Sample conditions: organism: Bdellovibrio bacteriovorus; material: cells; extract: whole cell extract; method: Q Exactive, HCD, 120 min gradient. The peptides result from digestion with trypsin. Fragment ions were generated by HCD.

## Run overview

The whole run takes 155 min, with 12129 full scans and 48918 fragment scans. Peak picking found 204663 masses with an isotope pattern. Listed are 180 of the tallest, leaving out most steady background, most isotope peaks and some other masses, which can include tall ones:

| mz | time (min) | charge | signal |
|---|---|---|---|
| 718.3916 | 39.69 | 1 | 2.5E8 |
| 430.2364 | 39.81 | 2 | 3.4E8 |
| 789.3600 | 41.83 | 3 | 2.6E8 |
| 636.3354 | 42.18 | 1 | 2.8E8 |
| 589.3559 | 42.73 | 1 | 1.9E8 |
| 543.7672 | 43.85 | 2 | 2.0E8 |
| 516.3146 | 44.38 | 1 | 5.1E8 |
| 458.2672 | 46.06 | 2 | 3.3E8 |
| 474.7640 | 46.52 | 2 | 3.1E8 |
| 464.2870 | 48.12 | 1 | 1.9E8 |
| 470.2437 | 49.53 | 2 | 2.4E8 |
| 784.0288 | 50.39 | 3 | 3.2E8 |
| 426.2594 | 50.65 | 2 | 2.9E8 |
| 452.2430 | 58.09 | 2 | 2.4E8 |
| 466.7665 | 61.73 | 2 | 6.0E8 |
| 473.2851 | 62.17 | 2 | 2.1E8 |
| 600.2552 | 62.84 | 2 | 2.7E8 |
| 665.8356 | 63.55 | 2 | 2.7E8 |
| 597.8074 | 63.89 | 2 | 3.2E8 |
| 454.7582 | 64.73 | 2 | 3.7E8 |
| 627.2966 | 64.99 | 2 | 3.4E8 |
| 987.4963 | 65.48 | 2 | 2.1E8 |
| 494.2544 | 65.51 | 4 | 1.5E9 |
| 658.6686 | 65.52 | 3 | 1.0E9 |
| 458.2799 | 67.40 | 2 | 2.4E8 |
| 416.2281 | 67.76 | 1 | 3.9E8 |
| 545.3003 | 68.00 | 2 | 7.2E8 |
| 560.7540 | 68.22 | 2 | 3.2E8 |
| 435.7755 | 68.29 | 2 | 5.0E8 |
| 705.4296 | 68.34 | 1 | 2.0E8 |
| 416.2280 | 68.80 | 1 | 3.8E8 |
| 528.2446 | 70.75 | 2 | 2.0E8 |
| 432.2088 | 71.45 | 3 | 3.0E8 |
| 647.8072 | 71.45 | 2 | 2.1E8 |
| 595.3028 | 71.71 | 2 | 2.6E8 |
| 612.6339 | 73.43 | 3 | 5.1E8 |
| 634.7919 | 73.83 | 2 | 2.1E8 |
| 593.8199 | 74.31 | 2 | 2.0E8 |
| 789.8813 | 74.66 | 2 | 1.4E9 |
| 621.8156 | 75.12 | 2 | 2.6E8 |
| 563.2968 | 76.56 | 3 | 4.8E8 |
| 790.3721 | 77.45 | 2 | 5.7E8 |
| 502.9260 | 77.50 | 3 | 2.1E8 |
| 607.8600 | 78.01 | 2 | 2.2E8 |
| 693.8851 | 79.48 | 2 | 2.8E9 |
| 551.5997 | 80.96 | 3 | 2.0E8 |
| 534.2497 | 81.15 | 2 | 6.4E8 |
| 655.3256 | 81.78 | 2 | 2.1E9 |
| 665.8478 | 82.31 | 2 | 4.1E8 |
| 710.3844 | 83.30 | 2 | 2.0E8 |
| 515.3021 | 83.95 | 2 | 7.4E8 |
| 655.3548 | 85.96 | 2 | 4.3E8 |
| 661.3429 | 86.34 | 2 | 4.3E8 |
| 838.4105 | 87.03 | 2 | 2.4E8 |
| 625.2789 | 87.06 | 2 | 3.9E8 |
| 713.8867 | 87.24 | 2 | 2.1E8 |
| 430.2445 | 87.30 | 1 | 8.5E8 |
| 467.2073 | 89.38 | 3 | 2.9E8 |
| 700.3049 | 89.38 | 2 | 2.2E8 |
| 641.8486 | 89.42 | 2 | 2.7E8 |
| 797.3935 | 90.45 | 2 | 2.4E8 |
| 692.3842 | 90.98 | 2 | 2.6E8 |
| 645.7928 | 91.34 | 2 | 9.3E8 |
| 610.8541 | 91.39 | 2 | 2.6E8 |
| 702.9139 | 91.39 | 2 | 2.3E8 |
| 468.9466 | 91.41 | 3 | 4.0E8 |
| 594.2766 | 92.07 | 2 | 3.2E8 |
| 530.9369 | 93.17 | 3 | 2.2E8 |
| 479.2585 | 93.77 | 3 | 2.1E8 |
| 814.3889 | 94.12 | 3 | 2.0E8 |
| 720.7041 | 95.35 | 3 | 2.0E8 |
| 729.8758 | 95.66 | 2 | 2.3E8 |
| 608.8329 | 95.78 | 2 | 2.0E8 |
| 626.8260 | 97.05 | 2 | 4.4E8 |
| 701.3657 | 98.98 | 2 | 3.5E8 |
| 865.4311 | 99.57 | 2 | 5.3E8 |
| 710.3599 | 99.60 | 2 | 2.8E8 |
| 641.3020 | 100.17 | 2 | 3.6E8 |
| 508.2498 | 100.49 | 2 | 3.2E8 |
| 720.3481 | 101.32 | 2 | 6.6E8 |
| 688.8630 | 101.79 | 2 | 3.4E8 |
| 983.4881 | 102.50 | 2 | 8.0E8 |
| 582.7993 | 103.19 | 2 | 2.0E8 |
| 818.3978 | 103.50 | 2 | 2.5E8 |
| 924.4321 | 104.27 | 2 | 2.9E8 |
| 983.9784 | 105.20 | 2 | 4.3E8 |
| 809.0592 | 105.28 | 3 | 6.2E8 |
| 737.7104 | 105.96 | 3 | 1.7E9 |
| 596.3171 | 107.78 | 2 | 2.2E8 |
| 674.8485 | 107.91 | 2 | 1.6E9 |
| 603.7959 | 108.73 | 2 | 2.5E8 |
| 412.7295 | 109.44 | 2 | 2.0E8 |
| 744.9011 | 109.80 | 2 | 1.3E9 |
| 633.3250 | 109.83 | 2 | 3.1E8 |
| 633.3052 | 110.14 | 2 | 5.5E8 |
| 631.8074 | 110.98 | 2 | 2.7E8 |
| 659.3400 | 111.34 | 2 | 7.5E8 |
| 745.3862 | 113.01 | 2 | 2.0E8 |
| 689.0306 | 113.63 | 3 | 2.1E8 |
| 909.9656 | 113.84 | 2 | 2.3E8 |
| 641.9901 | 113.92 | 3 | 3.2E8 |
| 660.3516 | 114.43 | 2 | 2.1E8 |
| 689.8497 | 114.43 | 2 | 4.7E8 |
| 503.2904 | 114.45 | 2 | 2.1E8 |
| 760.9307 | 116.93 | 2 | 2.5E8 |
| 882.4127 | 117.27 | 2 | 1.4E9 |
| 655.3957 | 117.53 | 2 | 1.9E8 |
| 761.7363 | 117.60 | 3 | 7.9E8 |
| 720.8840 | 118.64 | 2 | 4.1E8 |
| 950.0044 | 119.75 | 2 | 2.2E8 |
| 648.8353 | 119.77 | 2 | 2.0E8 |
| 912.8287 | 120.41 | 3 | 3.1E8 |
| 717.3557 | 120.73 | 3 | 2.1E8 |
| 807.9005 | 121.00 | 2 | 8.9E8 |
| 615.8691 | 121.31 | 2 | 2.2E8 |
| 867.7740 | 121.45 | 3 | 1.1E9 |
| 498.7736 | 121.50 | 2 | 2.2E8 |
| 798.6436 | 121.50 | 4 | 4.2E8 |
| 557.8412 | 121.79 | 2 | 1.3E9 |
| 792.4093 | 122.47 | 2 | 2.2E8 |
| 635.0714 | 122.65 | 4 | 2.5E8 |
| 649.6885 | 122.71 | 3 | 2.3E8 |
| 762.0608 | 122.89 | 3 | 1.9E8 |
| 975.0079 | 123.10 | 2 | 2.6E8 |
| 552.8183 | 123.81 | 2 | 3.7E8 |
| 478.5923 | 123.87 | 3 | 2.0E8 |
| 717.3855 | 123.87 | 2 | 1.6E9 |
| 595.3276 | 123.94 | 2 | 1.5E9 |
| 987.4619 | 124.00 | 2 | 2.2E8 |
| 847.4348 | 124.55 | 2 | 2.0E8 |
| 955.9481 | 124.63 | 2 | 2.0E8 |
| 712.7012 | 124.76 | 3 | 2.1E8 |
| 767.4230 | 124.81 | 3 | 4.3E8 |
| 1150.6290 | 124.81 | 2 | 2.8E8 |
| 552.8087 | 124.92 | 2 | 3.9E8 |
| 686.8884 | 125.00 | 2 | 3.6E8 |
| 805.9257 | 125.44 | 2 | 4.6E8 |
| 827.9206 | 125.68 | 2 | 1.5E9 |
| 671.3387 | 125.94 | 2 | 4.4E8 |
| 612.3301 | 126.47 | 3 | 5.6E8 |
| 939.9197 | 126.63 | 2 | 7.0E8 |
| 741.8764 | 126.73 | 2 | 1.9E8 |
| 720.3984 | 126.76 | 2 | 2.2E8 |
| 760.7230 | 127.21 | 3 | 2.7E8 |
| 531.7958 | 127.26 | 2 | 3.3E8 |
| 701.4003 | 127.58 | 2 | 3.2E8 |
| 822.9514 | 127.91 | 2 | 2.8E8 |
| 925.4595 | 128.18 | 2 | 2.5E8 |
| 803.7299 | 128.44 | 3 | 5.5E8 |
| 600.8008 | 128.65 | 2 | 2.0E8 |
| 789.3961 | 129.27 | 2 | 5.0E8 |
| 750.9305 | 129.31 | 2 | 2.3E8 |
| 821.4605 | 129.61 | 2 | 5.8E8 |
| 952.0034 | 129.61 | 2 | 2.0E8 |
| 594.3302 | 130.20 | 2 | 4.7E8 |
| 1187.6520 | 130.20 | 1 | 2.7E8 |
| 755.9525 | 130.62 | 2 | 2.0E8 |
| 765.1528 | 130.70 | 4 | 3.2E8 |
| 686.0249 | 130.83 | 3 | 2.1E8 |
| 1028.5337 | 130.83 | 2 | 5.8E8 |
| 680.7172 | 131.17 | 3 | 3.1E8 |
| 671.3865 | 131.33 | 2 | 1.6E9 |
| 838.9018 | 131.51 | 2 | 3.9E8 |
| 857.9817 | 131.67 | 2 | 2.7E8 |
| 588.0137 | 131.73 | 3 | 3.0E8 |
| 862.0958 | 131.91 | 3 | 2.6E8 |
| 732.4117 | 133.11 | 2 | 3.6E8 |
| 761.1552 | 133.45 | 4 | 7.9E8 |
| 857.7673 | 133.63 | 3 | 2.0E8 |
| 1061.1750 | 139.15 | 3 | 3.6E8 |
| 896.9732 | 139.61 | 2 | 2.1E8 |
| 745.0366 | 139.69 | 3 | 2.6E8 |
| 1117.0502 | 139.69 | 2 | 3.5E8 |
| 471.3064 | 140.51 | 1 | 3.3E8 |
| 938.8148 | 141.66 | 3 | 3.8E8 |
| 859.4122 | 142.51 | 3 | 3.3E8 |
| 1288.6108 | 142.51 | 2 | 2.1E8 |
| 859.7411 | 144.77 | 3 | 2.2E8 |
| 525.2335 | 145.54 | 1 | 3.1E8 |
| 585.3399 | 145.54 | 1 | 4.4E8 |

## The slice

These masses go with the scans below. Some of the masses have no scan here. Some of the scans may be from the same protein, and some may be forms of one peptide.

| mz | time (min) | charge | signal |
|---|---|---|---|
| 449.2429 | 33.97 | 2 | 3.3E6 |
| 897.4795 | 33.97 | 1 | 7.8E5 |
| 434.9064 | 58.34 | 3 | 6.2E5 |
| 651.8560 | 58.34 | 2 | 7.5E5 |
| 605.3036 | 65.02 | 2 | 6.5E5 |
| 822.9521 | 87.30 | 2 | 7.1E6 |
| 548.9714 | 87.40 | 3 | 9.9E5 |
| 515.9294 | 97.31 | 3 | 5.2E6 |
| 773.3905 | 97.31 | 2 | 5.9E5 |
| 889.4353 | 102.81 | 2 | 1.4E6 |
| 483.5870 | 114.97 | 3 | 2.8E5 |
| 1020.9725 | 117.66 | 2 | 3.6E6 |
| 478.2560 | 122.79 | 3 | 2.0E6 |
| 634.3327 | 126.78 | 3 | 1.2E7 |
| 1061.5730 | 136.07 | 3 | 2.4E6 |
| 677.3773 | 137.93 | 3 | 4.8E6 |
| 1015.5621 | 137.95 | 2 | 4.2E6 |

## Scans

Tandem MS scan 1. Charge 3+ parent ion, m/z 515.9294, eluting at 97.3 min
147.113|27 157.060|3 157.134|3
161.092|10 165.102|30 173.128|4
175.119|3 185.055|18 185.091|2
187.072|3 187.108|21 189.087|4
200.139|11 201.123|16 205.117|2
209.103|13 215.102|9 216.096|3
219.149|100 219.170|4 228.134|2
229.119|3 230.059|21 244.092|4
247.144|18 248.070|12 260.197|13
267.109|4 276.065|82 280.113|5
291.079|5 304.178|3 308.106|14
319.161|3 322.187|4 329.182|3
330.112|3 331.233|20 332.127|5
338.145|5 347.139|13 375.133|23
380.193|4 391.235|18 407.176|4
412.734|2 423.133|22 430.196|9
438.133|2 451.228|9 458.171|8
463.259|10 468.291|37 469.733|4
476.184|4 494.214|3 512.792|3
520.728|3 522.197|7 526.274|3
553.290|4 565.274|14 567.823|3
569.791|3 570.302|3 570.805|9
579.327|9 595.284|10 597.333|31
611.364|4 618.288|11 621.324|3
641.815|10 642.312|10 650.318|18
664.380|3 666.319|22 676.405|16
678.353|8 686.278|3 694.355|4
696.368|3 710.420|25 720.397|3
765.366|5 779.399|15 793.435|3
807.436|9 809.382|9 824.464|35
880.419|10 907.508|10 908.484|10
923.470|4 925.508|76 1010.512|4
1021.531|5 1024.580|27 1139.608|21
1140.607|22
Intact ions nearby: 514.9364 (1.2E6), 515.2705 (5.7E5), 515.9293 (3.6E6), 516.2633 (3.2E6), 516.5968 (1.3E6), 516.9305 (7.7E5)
Identified fragments: 147.113 [y1 +K], 260.197 [y2 +L], 331.233 [y3 +A], 468.291 [y4 +H], 597.333 [y5 +E], 710.420 [y6 +L], 824.464 [y7 +N], 412.734 [y7^2], 925.508 [y8 +T], 463.259 [y8^2], 1024.580 [y9 +V], 512.792 [y9^2], 1139.608 [y10 +D], 570.302 [y10^2], 650.318 [y11^2 +C[+57.0215]], 247.144 [b2 +VF], 407.176 [b3 +C[+57.0215]], 522.197 [b4 +D], 579.327 [y5-H2O], 807.436 [y7-NH3], 907.508 [y8-H2O], 908.484 [y8-NH3], 641.815 [y11-NH3^2], 219.149 [a2], 173.128 [int. VT-CO], 187.108 [int. DV-CO], 200.139 [int. NL-CO], 201.123 [int. VT], 209.103 [int. HA], 215.102 [int. DV], 216.096 [int. TN], 228.134 [int. NL], 248.070 [int. C[+57.0215]D-CO], 267.109 [int. EH], 276.065 [int. C[+57.0215]D], 280.113 [int. FC[+57.0215]-CO], 308.106 [int. FC[+57.0215]], 322.187 [int. HAL], 329.182 [int. TNL], 338.145 [int. EHA], 375.133 [int. C[+57.0215]DV], 380.193 [int. LEH], 423.133 [int. FC[+57.0215]D], 430.196 [int. DVTN], 451.228 [int. LEHA], 476.184 [int. C[+57.0215]DVT], 642.312 [y11-NH3^2 iso1], 1140.607 [y10 iso1]
Leading candidate: VFC[+57.0215]DVTNLEHALK
Confidence in the match: 99%
Also possible: none
From: 2-nitropropane dioxygenase (Bd2156, Q6ML62)

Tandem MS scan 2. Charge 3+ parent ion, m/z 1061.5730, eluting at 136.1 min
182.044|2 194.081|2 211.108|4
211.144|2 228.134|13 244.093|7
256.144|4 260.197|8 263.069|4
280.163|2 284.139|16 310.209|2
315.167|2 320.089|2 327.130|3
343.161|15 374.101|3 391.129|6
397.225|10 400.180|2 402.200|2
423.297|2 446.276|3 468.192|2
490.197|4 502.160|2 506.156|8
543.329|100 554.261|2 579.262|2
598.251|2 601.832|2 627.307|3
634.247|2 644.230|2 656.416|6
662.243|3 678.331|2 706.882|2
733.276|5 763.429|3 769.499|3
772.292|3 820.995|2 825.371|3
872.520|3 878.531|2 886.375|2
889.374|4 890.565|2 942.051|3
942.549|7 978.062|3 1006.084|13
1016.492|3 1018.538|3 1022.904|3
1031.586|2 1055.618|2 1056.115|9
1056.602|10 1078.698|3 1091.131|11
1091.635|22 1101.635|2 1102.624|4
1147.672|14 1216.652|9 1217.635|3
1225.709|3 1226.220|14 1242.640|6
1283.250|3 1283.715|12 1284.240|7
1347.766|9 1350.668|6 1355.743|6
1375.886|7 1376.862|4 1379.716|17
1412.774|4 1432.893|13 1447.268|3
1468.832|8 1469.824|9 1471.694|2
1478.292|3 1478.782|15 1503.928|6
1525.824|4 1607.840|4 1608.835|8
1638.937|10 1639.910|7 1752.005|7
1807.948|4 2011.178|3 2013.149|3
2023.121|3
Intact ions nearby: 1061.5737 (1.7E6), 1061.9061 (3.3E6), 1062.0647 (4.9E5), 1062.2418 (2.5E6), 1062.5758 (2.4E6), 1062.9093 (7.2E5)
Identified fragments: 260.197 [y2 +LK], 446.276 [y3 +W], 543.329 [y4 +P], 656.416 [y5 +I], 769.499 [y6 +L], 1078.698 [y9 +PLV], 1375.886 [y12 +PIS], 1432.893 [y13 +G], 1503.928 [y14 +A], 820.995 [y15^2 +H], 942.051 [y19^2], 1006.084 [y21^2 +GA], 1055.618 [y22^2 +V], 1091.131 [y23^2 +A], 1147.672 [y24^2 +I], 1225.709 [y26^2 +GV], 1478.292 [y31^2], 228.134 [b2 +VQ], 343.161 [b3 +D], 490.197 [b4 +M[+15.9949]], 733.276 [b7 +GAD], 889.374 [b9 +GV], 211.108 [b2-NH3], 554.261 [b6-CH4SO], 772.292 [b8-H2O], 825.371 [b9-CH4SO], 315.167 [a3], 211.144 [int. PI], 244.093 [int. QD], 256.144 [int. PW-CO], 263.069 [int. DM[+15.9949]], 284.139 [int. PW], 320.089 [int. DM[+15.9949]G], 391.129 [int. QDM[+15.9949]], 397.225 [int. IPW], 423.297 [int. PLVL], 1091.635 [y23^2 iso1]
Leading candidate: VQDM[+15.9949]GADGVIAVGAGAGGHAGPISPLVLIPWLK
Confidence in the match: 99%
Also possible: none
From: 2-nitropropane dioxygenase (Bd2156, Q6ML62)

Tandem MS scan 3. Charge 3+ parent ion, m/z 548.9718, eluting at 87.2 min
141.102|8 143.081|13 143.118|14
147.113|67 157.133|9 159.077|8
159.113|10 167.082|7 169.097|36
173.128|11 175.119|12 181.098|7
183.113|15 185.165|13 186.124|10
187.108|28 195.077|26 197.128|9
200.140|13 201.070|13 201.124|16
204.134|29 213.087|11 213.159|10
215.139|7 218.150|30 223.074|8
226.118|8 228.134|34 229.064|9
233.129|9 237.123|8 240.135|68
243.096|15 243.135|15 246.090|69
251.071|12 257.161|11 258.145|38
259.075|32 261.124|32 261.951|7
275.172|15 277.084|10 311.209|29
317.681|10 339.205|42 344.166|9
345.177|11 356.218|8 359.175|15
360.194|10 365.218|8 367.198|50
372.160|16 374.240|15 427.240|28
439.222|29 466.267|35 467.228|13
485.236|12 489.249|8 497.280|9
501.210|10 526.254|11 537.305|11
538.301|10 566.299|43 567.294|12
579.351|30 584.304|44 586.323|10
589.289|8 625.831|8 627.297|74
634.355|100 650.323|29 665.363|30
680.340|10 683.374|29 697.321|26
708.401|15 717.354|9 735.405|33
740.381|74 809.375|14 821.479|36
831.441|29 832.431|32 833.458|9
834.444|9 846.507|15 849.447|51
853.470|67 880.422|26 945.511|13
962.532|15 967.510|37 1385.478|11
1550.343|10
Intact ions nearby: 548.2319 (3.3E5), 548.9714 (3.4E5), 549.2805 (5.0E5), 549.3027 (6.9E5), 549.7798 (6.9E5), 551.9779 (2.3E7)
Identified fragments: 147.113 [y1 +K], 275.172 [y2 +Q], 374.240 [y3 +V], 537.305 [y4 +Y], 634.355 [y5 +P], 317.681 [y5^2], 735.405 [y6 +T], 849.447 [y7 +N], 962.532 [y8 +I], 187.108 [b2 +VS], 345.177 [b4 +GT], 584.304 [b7 +PAA], 683.374 [b8 +V], 257.161 [y2-H2O], 258.145 [y2-NH3], 831.441 [y7-H2O], 945.511 [y8-NH3], 169.097 [b2-H2O], 226.118 [b3-H2O], 566.299 [b7-H2O], 665.363 [b8-H2O], 159.113 [a2], 240.135 [int. PAA], 339.205 [int. PAAV], 360.194 [int. PYV]
Leading candidate: VSGTPAAVINTPYVQK
Confidence in the match: 99%
Also possible: none
From: 2-nitropropane dioxygenase (Bd2156, Q6ML62)

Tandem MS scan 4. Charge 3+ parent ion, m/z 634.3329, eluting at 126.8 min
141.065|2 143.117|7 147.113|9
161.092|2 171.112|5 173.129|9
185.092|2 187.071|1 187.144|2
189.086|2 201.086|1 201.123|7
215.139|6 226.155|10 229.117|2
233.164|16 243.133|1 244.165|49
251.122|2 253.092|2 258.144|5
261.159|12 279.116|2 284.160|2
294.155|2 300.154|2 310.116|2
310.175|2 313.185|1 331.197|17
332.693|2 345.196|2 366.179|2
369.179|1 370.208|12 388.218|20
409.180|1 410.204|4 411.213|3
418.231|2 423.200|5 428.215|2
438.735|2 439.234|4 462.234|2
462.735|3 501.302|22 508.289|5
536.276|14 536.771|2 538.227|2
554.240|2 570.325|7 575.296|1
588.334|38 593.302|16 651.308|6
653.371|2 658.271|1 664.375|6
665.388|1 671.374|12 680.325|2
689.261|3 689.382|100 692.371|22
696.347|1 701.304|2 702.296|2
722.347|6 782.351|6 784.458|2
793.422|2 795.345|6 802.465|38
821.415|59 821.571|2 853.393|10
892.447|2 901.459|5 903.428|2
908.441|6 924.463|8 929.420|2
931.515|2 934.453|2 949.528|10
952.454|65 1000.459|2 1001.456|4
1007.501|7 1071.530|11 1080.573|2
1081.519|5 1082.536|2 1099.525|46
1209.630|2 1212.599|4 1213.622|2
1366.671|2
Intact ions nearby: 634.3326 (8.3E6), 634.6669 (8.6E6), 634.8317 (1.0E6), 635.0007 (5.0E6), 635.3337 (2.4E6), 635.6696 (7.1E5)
Identified fragments: 147.113 [y1 +K], 244.165 [y2 +P], 331.197 [y3 +S], 388.218 [y4 +G], 501.302 [y5 +L], 588.334 [y6 +S], 689.382 [y7 +T], 345.196 [y7^2], 802.465 [y8 +I], 949.528 [y9 +F], 1080.573 [y10 +M], 901.459 [y17^2], 171.112 [b2 +VA], 593.302 [b6], 692.371 [b7 +V], 821.415 [b8 +E], 411.213 [b8^2], 952.454 [b9 +M], 1099.525 [b10 +F], 1212.599 [b11 +I], 226.155 [y2-H2O], 313.185 [y3-H2O], 370.208 [y4-H2O], 570.325 [y6-H2O], 671.374 [y7-H2O], 784.458 [y8-H2O], 931.515 [y9-H2O], 892.447 [y17-H2O^2], 575.296 [b6-H2O], 1081.519 [b10-H2O], 143.117 [a2], 664.375 [a7], 793.422 [a8], 924.463 [a9], 1071.530 [a10], 161.092 [int. TS-CO], 173.129 [int. SL-CO], 185.092 [int. SP], 187.144 [int. IT-CO], 189.086 [int. TS], 201.123 [int. SL], 215.139 [int. IT], 229.117 [int. LD], 233.164 [int. FI-CO], 251.122 [int. MF-CO], 253.092 [int. DH], 258.144 [int. SLG], 261.159 [int. FI], 279.116 [int. MF], 294.155 [int. HGV], 300.154 [int. ALD], 310.116 [int. DHG], 366.179 [int. LDH], 409.180 [int. DHGV], 423.200 [int. LDHG]
Leading candidate: VALDHGVEMFITSLGSPK
Confidence in the match: 99%
Also possible: none
From: 2-nitropropane dioxygenase (Bd2156, Q6ML62)

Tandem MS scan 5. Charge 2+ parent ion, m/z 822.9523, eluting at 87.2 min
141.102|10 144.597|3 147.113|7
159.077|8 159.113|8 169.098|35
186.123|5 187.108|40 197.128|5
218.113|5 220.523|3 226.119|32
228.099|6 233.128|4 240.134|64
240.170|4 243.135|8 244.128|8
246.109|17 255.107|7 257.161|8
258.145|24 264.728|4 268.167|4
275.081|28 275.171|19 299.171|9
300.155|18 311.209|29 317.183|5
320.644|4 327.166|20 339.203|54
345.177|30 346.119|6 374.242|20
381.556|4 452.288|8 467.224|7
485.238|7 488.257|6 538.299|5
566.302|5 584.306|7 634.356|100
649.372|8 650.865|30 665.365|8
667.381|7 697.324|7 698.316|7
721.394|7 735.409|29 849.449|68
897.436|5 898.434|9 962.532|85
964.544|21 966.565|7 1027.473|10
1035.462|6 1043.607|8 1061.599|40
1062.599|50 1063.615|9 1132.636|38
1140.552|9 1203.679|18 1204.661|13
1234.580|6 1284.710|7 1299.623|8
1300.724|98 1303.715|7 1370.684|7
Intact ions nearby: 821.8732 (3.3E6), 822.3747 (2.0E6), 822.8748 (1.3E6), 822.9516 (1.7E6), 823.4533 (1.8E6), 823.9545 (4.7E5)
The same neutral mass as scan 3, in a different charge state and at about the same time. Recurring here: that scan's b7, y1, y2, y3, y5, y6, y7 and y8.
Identified fragments: 147.113 [y1 +K], 275.171 [y2 +Q], 374.242 [y3 +V], 634.356 [y5 +PY], 735.409 [y6 +T], 849.449 [y7 +N], 962.532 [y8 +I], 1061.599 [y9 +V], 1132.636 [y10 +A], 1203.679 [y11 +A], 1300.724 [y12 +P], 650.865 [y12^2], 187.108 [b2 +VS], 244.128 [b3 +G], 345.177 [b4 +T], 584.306 [b7 +PAA], 257.161 [y2-H2O], 258.145 [y2-NH3], 721.394 [y14-NH3^2], 169.098 [b2-H2O], 226.119 [b3-H2O], 327.166 [b4-H2O], 665.365 [b8-H2O], 159.113 [a2], 317.183 [a4], 159.077 [int. GT], 228.099 [int. SGT-H2O], 240.134 [int. PAA], 246.109 [int. SGT], 339.203 [int. PAAV], 452.288 [int. PAAVI], 1062.599 [y9 iso1]
Leading candidate: VSGTPAAVINTPYVQK
Confidence in the match: 99%
Also possible: none
From: 2-nitropropane dioxygenase (Bd2156, Q6ML62)

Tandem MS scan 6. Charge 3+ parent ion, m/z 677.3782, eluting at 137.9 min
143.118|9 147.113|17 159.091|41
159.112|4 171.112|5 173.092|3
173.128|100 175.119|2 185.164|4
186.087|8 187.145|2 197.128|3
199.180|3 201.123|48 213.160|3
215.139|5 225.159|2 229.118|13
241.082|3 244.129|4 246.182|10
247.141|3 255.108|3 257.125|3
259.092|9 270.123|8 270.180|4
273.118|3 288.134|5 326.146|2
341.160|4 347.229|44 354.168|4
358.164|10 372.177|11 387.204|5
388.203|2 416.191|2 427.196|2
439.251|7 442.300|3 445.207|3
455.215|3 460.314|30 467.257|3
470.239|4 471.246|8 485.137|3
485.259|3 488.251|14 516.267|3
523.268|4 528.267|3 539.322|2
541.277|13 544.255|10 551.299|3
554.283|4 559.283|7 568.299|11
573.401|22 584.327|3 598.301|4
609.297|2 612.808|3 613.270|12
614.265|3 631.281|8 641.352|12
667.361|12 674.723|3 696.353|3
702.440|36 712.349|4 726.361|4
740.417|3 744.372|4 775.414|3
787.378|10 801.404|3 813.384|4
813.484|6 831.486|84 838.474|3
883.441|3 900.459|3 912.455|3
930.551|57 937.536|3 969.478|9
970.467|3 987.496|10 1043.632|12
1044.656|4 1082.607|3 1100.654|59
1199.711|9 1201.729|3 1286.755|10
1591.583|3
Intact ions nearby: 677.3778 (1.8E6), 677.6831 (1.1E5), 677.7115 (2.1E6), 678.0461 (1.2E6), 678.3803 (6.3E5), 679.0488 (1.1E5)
Identified fragments: 147.113 [y1 +K], 246.182 [y2 +V], 347.229 [y3 +T], 460.314 [y4 +L], 573.401 [y5 +I], 702.440 [y6 +E], 831.486 [y7 +E], 930.551 [y8 +V], 1043.632 [y9 +L], 1100.654 [y10 +G], 1199.711 [y11 +V], 1286.755 [y12 +S], 201.123 [b2 +TV], 387.204 [b3 +W], 488.251 [b4 +T], 559.283 [b5 +A], 744.372 [b7 +GQ], 987.496 [b10 +SVG], 442.300 [y4-H2O], 813.484 [y7-H2O], 470.239 [b4-H2O], 541.277 [b5-H2O], 598.301 [b6-H2O], 726.361 [b7-H2O], 813.384 [b8-H2O], 912.455 [b9-H2O], 969.478 [b10-H2O], 970.467 [b10-NH3], 173.128 [a2], 143.118 [int. GL-CO], 171.112 [int. GL], 173.092 [int. TA], 185.164 [int. LV-CO], 186.087 [int. GQ], 187.145 [int. LT-CO], 197.128 [int. LT-H2O], 213.160 [int. LV], 215.139 [int. LT], 229.118 [int. VE], 241.082 [int. EE-H2O], 244.129 [int. SVG], 255.108 [int. GQS-H2O], 257.125 [int. AGQ], 259.092 [int. EE], 270.123 [int. WT-H2O], 270.180 [int. VGL], 273.118 [int. GQS], 288.134 [int. WT], 354.168 [int. EEI-H2O], 372.177 [int. EEI], 416.191 [int. WTAG], 471.246 [int. LVEE], 485.259 [int. EEIL], 159.091 [imm W]
Leading candidate: TVWTAGQSVGLVEEILTVK
Confidence in the match: 99%
Also possible: none
From: 2-nitropropane dioxygenase (Bd2156, Q6ML62)

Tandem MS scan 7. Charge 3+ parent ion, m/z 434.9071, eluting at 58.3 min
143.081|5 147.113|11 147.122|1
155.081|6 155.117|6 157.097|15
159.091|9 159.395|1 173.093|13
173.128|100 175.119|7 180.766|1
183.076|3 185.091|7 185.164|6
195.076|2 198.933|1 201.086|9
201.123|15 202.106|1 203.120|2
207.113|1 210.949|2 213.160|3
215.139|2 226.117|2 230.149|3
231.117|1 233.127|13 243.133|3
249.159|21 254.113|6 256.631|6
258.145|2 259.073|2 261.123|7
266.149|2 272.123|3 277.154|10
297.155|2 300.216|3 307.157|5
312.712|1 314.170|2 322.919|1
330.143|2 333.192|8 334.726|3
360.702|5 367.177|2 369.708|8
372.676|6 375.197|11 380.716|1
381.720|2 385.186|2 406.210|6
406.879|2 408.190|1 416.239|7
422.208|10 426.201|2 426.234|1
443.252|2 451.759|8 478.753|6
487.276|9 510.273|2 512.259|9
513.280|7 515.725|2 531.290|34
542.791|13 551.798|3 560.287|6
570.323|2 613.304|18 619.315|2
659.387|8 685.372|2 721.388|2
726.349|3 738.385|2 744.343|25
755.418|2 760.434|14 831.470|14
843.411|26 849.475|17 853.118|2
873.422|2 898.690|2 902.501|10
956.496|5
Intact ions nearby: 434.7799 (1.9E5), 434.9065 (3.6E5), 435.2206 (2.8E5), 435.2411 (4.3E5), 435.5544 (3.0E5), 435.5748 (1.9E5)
Identified fragments: 147.113 [y1 +K], 333.192 [y2 +W], 531.290 [y4 +PT], 266.149 [y4^2], 659.387 [y5 +K], 760.434 [y6 +T], 831.470 [y7 +A], 416.239 [y7^2], 902.501 [y8 +A], 451.759 [y8^2], 487.276 [y9^2 +A], 551.798 [y10^2 +E], 201.123 [b2 +SL], 513.280 [y4-H2O], 542.791 [y10-H2O^2], 426.234 [b9-H2O^2], 173.128 [a2], 143.081 [int. AA], 155.081 [int. AT-H2O], 173.093 [int. AT], 183.076 [int. EA-H2O], 201.086 [int. EA], 215.139 [int. LE-CO], 230.149 [int. TK], 243.133 [int. LE], 254.113 [int. EAA-H2O], 272.123 [int. EAA], 314.170 [int. LEA], 367.177 [int. PTW-H2O], 385.186 [int. PTW], 159.091 [imm W]
Leading candidate: SLEAAATKPTWK
Confidence in the match: 99%
Also possible: none
From: 2-nitropropane dioxygenase (Bd2156, Q6ML62)

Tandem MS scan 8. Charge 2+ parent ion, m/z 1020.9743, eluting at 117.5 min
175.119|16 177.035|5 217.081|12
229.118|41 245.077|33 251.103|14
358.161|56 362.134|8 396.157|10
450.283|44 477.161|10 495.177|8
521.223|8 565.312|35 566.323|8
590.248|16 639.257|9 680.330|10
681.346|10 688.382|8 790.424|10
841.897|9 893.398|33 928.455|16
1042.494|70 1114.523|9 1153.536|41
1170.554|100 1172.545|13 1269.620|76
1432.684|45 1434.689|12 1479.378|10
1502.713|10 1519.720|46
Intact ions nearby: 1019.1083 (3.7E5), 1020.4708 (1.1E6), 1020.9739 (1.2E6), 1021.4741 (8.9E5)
Identified fragments: -
Leading candidate: no confident match

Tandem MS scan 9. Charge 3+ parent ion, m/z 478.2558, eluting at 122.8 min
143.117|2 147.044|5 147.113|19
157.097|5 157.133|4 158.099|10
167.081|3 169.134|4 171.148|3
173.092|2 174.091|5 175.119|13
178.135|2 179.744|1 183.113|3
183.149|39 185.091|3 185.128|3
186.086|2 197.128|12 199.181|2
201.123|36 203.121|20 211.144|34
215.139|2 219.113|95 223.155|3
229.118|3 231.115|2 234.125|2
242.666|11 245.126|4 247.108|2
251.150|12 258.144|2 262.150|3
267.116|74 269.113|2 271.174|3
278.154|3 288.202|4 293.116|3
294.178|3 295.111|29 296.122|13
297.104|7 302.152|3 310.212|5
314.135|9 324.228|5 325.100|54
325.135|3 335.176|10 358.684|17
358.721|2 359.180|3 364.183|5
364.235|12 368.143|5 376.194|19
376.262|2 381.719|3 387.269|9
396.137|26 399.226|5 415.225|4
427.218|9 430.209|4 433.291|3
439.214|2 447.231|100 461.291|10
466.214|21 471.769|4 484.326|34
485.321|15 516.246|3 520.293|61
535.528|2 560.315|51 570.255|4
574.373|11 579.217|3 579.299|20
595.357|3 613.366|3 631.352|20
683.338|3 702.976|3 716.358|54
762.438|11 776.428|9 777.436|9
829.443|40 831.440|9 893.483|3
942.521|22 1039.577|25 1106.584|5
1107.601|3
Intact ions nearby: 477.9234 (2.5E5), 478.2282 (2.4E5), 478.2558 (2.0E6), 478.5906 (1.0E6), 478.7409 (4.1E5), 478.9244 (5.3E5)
Identified fragments: 147.113 [y1 +K], 278.154 [y2 +M], 335.176 [y3 +G], 466.214 [y4 +M], 579.299 [y5 +L], 716.358 [y6 +H], 358.684 [y6^2], 829.443 [y7 +I], 415.225 [y7^2], 942.521 [y8 +L], 471.769 [y8^2], 1039.577 [y9 +P], 520.293 [y9^2], 295.111 [b2 +YM], 267.116 [a2], 302.152 [int. LMG], 310.212 [int. VPL], 324.228 [int. PLI], 364.235 [int. LIH], 439.214 [int. HLMG], 461.291 [int. PLIH], 574.373 [int. PLIHL]
Leading candidate: YMVPLIHLMGMK
Confidence in the match: 99%
Also possible: none
From: 2-nitropropane dioxygenase (Bd2156, Q6ML62)

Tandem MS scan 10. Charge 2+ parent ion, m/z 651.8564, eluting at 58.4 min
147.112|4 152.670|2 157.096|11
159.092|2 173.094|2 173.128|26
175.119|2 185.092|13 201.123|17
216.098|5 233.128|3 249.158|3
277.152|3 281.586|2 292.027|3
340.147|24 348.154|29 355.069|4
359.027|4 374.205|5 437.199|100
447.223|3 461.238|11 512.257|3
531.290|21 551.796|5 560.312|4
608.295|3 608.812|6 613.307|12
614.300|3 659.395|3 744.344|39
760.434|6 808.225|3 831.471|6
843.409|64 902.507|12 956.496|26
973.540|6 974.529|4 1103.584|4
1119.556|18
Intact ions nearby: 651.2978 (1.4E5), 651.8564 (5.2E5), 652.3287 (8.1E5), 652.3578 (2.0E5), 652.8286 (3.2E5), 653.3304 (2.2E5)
The same neutral mass as scan 7, at another charge and at about the same time. Shared peaks include that scan's b2, y1, y4, y6, y7, y8 and y10^2.
Identified fragments: 147.112 [y1 +K], 531.290 [y4 +PTW], 760.434 [y6 +TK], 831.471 [y7 +A], 902.507 [y8 +A], 973.540 [y9 +A], 551.796 [y10^2 +E], 201.123 [b2 +SL], 173.128 [a2], 159.092 [imm W]
Leading candidate: SLEAAATKPTWK
Confidence in the match: 99%
Also possible: none
From: 2-nitropropane dioxygenase (Bd2156, Q6ML62)
Probably mixed in: SPYIVMTHAER, 2+, precursor 652.33. Ions: 175.119 [y1], 185.092 [b2], 348.154 [b3], 461.238 [b4], 512.257 [y4], 613.307 [y5], 744.344 [y6], 843.409 [y7], 956.496 [y8], 1119.556 [y9]

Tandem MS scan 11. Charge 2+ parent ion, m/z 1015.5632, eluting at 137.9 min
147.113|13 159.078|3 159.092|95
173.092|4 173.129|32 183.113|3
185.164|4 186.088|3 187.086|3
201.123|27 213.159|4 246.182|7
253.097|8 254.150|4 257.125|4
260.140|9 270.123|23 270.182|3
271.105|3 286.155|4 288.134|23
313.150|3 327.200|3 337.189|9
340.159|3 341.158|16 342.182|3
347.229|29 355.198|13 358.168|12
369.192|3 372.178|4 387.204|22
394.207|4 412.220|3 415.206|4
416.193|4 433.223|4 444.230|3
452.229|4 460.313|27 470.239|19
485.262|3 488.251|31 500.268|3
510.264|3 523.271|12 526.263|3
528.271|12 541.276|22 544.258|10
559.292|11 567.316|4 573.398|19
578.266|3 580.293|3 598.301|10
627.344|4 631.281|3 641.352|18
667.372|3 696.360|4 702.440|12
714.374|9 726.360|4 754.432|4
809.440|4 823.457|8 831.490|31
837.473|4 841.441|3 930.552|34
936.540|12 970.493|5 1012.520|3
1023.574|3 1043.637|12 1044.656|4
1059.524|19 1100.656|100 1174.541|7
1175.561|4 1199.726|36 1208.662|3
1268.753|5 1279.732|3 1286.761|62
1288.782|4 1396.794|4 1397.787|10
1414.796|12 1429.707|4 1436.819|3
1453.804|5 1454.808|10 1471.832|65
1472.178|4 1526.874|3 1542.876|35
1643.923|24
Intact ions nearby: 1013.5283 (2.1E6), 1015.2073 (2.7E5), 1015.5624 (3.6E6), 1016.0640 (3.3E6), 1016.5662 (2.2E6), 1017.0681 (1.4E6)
The same neutral mass as scan 6, at another charge and at about the same time. Recurring here: scan 6's y5, y6, y7, y8, y9, y10, y11 and y12.
Identified fragments: 147.113 [y1 +K], 246.182 [y2 +V], 347.229 [y3 +T], 460.313 [y4 +L], 573.398 [y5 +I], 702.440 [y6 +E], 831.490 [y7 +E], 930.552 [y8 +V], 1043.637 [y9 +L], 1100.656 [y10 +G], 1199.726 [y11 +V], 1286.761 [y12 +S], 1471.832 [y14 +GQ], 1542.876 [y15 +A], 1643.923 [y16 +T], 201.123 [b2 +TV], 387.204 [b3 +W], 488.251 [b4 +T], 559.292 [b5 +A], 1268.753 [y12-H2O], 1396.794 [y13-H2O], 1397.787 [y13-NH3], 1454.808 [y14-NH3], 183.113 [b2-H2O], 369.192 [b3-H2O], 470.239 [b4-H2O], 541.276 [b5-H2O], 598.301 [b6-H2O], 726.360 [b7-H2O], 173.129 [a2], 173.092 [int. TA], 185.164 [int. LV-CO], 186.088 [int. GQ], 213.159 [int. LV], 257.125 [int. AGQ], 260.140 [int. WT-CO], 270.123 [int. WT-H2O], 270.182 [int. VGL], 286.155 [int. VW], 288.134 [int. WT], 372.178 [int. EEI], 416.193 [int. WTAG], 485.262 [int. EEIL], 159.092 [imm W]
Leading candidate: TVWTAGQSVGLVEEILTVK
Confidence in the match: 99%
Also possible: none
From: 2-nitropropane dioxygenase (Bd2156, Q6ML62)

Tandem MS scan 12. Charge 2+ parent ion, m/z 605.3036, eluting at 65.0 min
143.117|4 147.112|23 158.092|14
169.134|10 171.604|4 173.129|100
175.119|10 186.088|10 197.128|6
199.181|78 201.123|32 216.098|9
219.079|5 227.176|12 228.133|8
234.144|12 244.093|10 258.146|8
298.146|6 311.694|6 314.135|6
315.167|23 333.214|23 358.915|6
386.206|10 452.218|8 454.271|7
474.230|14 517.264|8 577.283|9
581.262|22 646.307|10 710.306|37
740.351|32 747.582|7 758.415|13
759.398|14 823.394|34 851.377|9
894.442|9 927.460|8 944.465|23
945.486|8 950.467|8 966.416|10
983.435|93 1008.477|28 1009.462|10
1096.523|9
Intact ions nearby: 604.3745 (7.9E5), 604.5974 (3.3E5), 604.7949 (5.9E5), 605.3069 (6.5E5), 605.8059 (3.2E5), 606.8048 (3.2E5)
Identified fragments: 147.112 [y1 +K], 333.214 [y3 +SV], 577.283 [y5 +DE], 740.351 [y6 +Y], 983.435 [y8 +NE], 1096.523 [y9 +I], 227.176 [b2 +LI], 851.377 [y7-H2O], 966.416 [y8-NH3], 199.181 [a2]
Leading candidate: LINEYDESVK
Confidence in the match: 99%
Also possible: none
From: 2-nitropropane dioxygenase (Bd2156, Q6ML62)

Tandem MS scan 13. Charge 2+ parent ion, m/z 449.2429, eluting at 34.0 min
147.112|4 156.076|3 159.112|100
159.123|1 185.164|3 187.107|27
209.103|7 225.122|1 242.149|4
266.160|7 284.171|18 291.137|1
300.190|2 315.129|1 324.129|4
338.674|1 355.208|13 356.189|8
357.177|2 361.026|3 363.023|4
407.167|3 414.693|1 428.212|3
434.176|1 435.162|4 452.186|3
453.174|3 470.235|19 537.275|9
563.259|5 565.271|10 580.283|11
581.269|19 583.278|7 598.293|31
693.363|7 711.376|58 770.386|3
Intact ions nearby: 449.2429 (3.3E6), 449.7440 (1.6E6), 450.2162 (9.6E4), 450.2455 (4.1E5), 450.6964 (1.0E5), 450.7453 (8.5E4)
Identified fragments: 147.112 [y1 +K], 284.171 [y2 +H], 355.208 [y3 +A], 470.235 [y4 +D], 598.293 [y5 +Q], 711.376 [y6 +I], 356.189 [y6^2], 187.107 [b2 +SV], 300.190 [b3 +I], 266.160 [y2-H2O], 580.283 [y5-H2O], 581.269 [y5-NH3], 291.137 [y5-NH3^2], 693.363 [y6-H2O], 159.112 [a2], 209.103 [int. AH], 242.149 [int. IQ], 315.129 [int. QDA], 324.129 [int. DAH], 357.177 [int. IQD], 428.212 [int. IQDA], 452.186 [int. QDAH]
Leading candidate: SVIQDAHK
Confidence in the match: 99%
Also possible: none
From: 2-nitropropane dioxygenase (Bd2156, Q6ML62)

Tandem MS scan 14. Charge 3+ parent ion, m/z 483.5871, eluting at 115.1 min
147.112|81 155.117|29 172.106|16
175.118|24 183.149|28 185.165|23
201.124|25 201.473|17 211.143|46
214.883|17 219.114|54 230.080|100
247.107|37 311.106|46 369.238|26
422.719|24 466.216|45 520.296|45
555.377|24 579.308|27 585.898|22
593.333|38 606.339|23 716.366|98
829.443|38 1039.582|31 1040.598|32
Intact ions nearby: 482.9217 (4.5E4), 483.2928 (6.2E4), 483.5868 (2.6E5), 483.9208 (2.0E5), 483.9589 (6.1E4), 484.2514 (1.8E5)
Against scan 9, this peptide measures about 15.99 Da heavier. The peaks in common include that scan's y1, y4, y5, y6, y7, y9 and y9^2. Moved by the same mass: scan 9's b2 to 311.106.
Identified fragments: 147.112 [y1 +K], 466.216 [y4 +MGM], 579.308 [y5 +L], 716.366 [y6 +H], 829.443 [y7 +I], 1039.582 [y9 +PL], 520.296 [y9^2], 311.106 [b2 +YM[+15.9949]], 247.107 [b2-CH4SO], 183.149 [int. PL-CO], 211.143 [int. PL]
Leading candidate: YM[+15.9949]VPLIHLMGMK
Confidence in the match: 99%
Also possible: none
From: 2-nitropropane dioxygenase (Bd2156, Q6ML62)

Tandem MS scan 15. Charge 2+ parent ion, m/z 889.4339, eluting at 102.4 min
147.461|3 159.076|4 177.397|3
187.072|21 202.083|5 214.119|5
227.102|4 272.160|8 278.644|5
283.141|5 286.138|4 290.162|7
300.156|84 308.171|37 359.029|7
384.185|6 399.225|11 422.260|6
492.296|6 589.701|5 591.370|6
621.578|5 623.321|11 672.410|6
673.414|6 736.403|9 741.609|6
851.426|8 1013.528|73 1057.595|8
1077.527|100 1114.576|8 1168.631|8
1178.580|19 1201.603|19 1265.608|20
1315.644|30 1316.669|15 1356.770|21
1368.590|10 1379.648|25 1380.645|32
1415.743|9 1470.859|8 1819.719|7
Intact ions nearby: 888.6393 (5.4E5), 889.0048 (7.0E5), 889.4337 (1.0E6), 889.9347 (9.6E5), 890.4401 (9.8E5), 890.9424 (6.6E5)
Identified fragments: 623.321 [y5], 736.403 [y6 +I], 851.426 [y7 +D], 1077.527 [y9 +PE], 1178.580 [y10 +T], 1265.608 [y11 +S], 1379.648 [y12 +N], 187.072 [b2 +DA], 300.156 [b3 +I], 399.225 [b4 +V], 672.410 [y6-CH4SO], 1013.528 [y9-CH4SO], 1114.576 [y10-CH4SO], 1201.603 [y11-CH4SO], 1315.644 [y12-CH4SO], 159.076 [a2], 272.160 [a3], 202.083 [int. NS], 214.119 [int. VN], 227.102 [int. PE], 286.138 [int. STP], 1380.645 [y12 iso1]
Leading candidate: DAIVNSTPEDIVM[+15.9949]TTR
Confidence in the match: 99%
Also possible: none
From: 2-nitropropane dioxygenase (Bd2156, Q6ML62)

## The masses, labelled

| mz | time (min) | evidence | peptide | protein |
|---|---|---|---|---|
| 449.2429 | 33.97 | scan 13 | SVIQDAHK | 2-nitropropane dioxygenase (Q6ML62) |
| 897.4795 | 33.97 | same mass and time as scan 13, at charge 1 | SVIQDAHK | 2-nitropropane dioxygenase (Q6ML62) |
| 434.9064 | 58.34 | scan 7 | SLEAAATKPTWK | 2-nitropropane dioxygenase (Q6ML62) |
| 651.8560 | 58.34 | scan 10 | SLEAAATKPTWK | 2-nitropropane dioxygenase (Q6ML62) |
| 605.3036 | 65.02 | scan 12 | LINEYDESVK | 2-nitropropane dioxygenase (Q6ML62) |
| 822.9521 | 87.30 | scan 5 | VSGTPAAVINTPYVQK | 2-nitropropane dioxygenase (Q6ML62) |
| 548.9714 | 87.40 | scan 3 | VSGTPAAVINTPYVQK | 2-nitropropane dioxygenase (Q6ML62) |
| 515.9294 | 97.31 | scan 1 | VFC[+57.0215]DVTNLEHALK | 2-nitropropane dioxygenase (Q6ML62) |
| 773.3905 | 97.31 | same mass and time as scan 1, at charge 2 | VFC[+57.0215]DVTNLEHALK | 2-nitropropane dioxygenase (Q6ML62) |
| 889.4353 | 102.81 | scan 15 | DAIVNSTPEDIVM[+15.9949]TTR | 2-nitropropane dioxygenase (Q6ML62) |
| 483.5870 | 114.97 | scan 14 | YM[+15.9949]VPLIHLMGMK | 2-nitropropane dioxygenase (Q6ML62) |
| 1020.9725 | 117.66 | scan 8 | unknown | - |
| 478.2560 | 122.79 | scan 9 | YMVPLIHLMGMK | 2-nitropropane dioxygenase (Q6ML62) |
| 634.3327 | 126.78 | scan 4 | VALDHGVEMFITSLGSPK | 2-nitropropane dioxygenase (Q6ML62) |
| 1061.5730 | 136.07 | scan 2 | VQDM[+15.9949]GADGVIAVGAGAGGHAGPISPLVLIPWLK | 2-nitropropane dioxygenase (Q6ML62) |
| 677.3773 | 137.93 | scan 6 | TVWTAGQSVGLVEEILTVK | 2-nitropropane dioxygenase (Q6ML62) |
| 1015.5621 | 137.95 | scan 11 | TVWTAGQSVGLVEEILTVK | 2-nitropropane dioxygenase (Q6ML62) |

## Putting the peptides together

- Scans 1, 2, 3, 4, 5, 6, 7, 9, 10, 11, 12, 13, 14 and 15: 10 peptides of 2-nitropropane dioxygenase (Bd2156, Q6ML62). These scans cover residues 90-115, 120-165, 215-246, 267-309 and 315-324 of its 332 residues.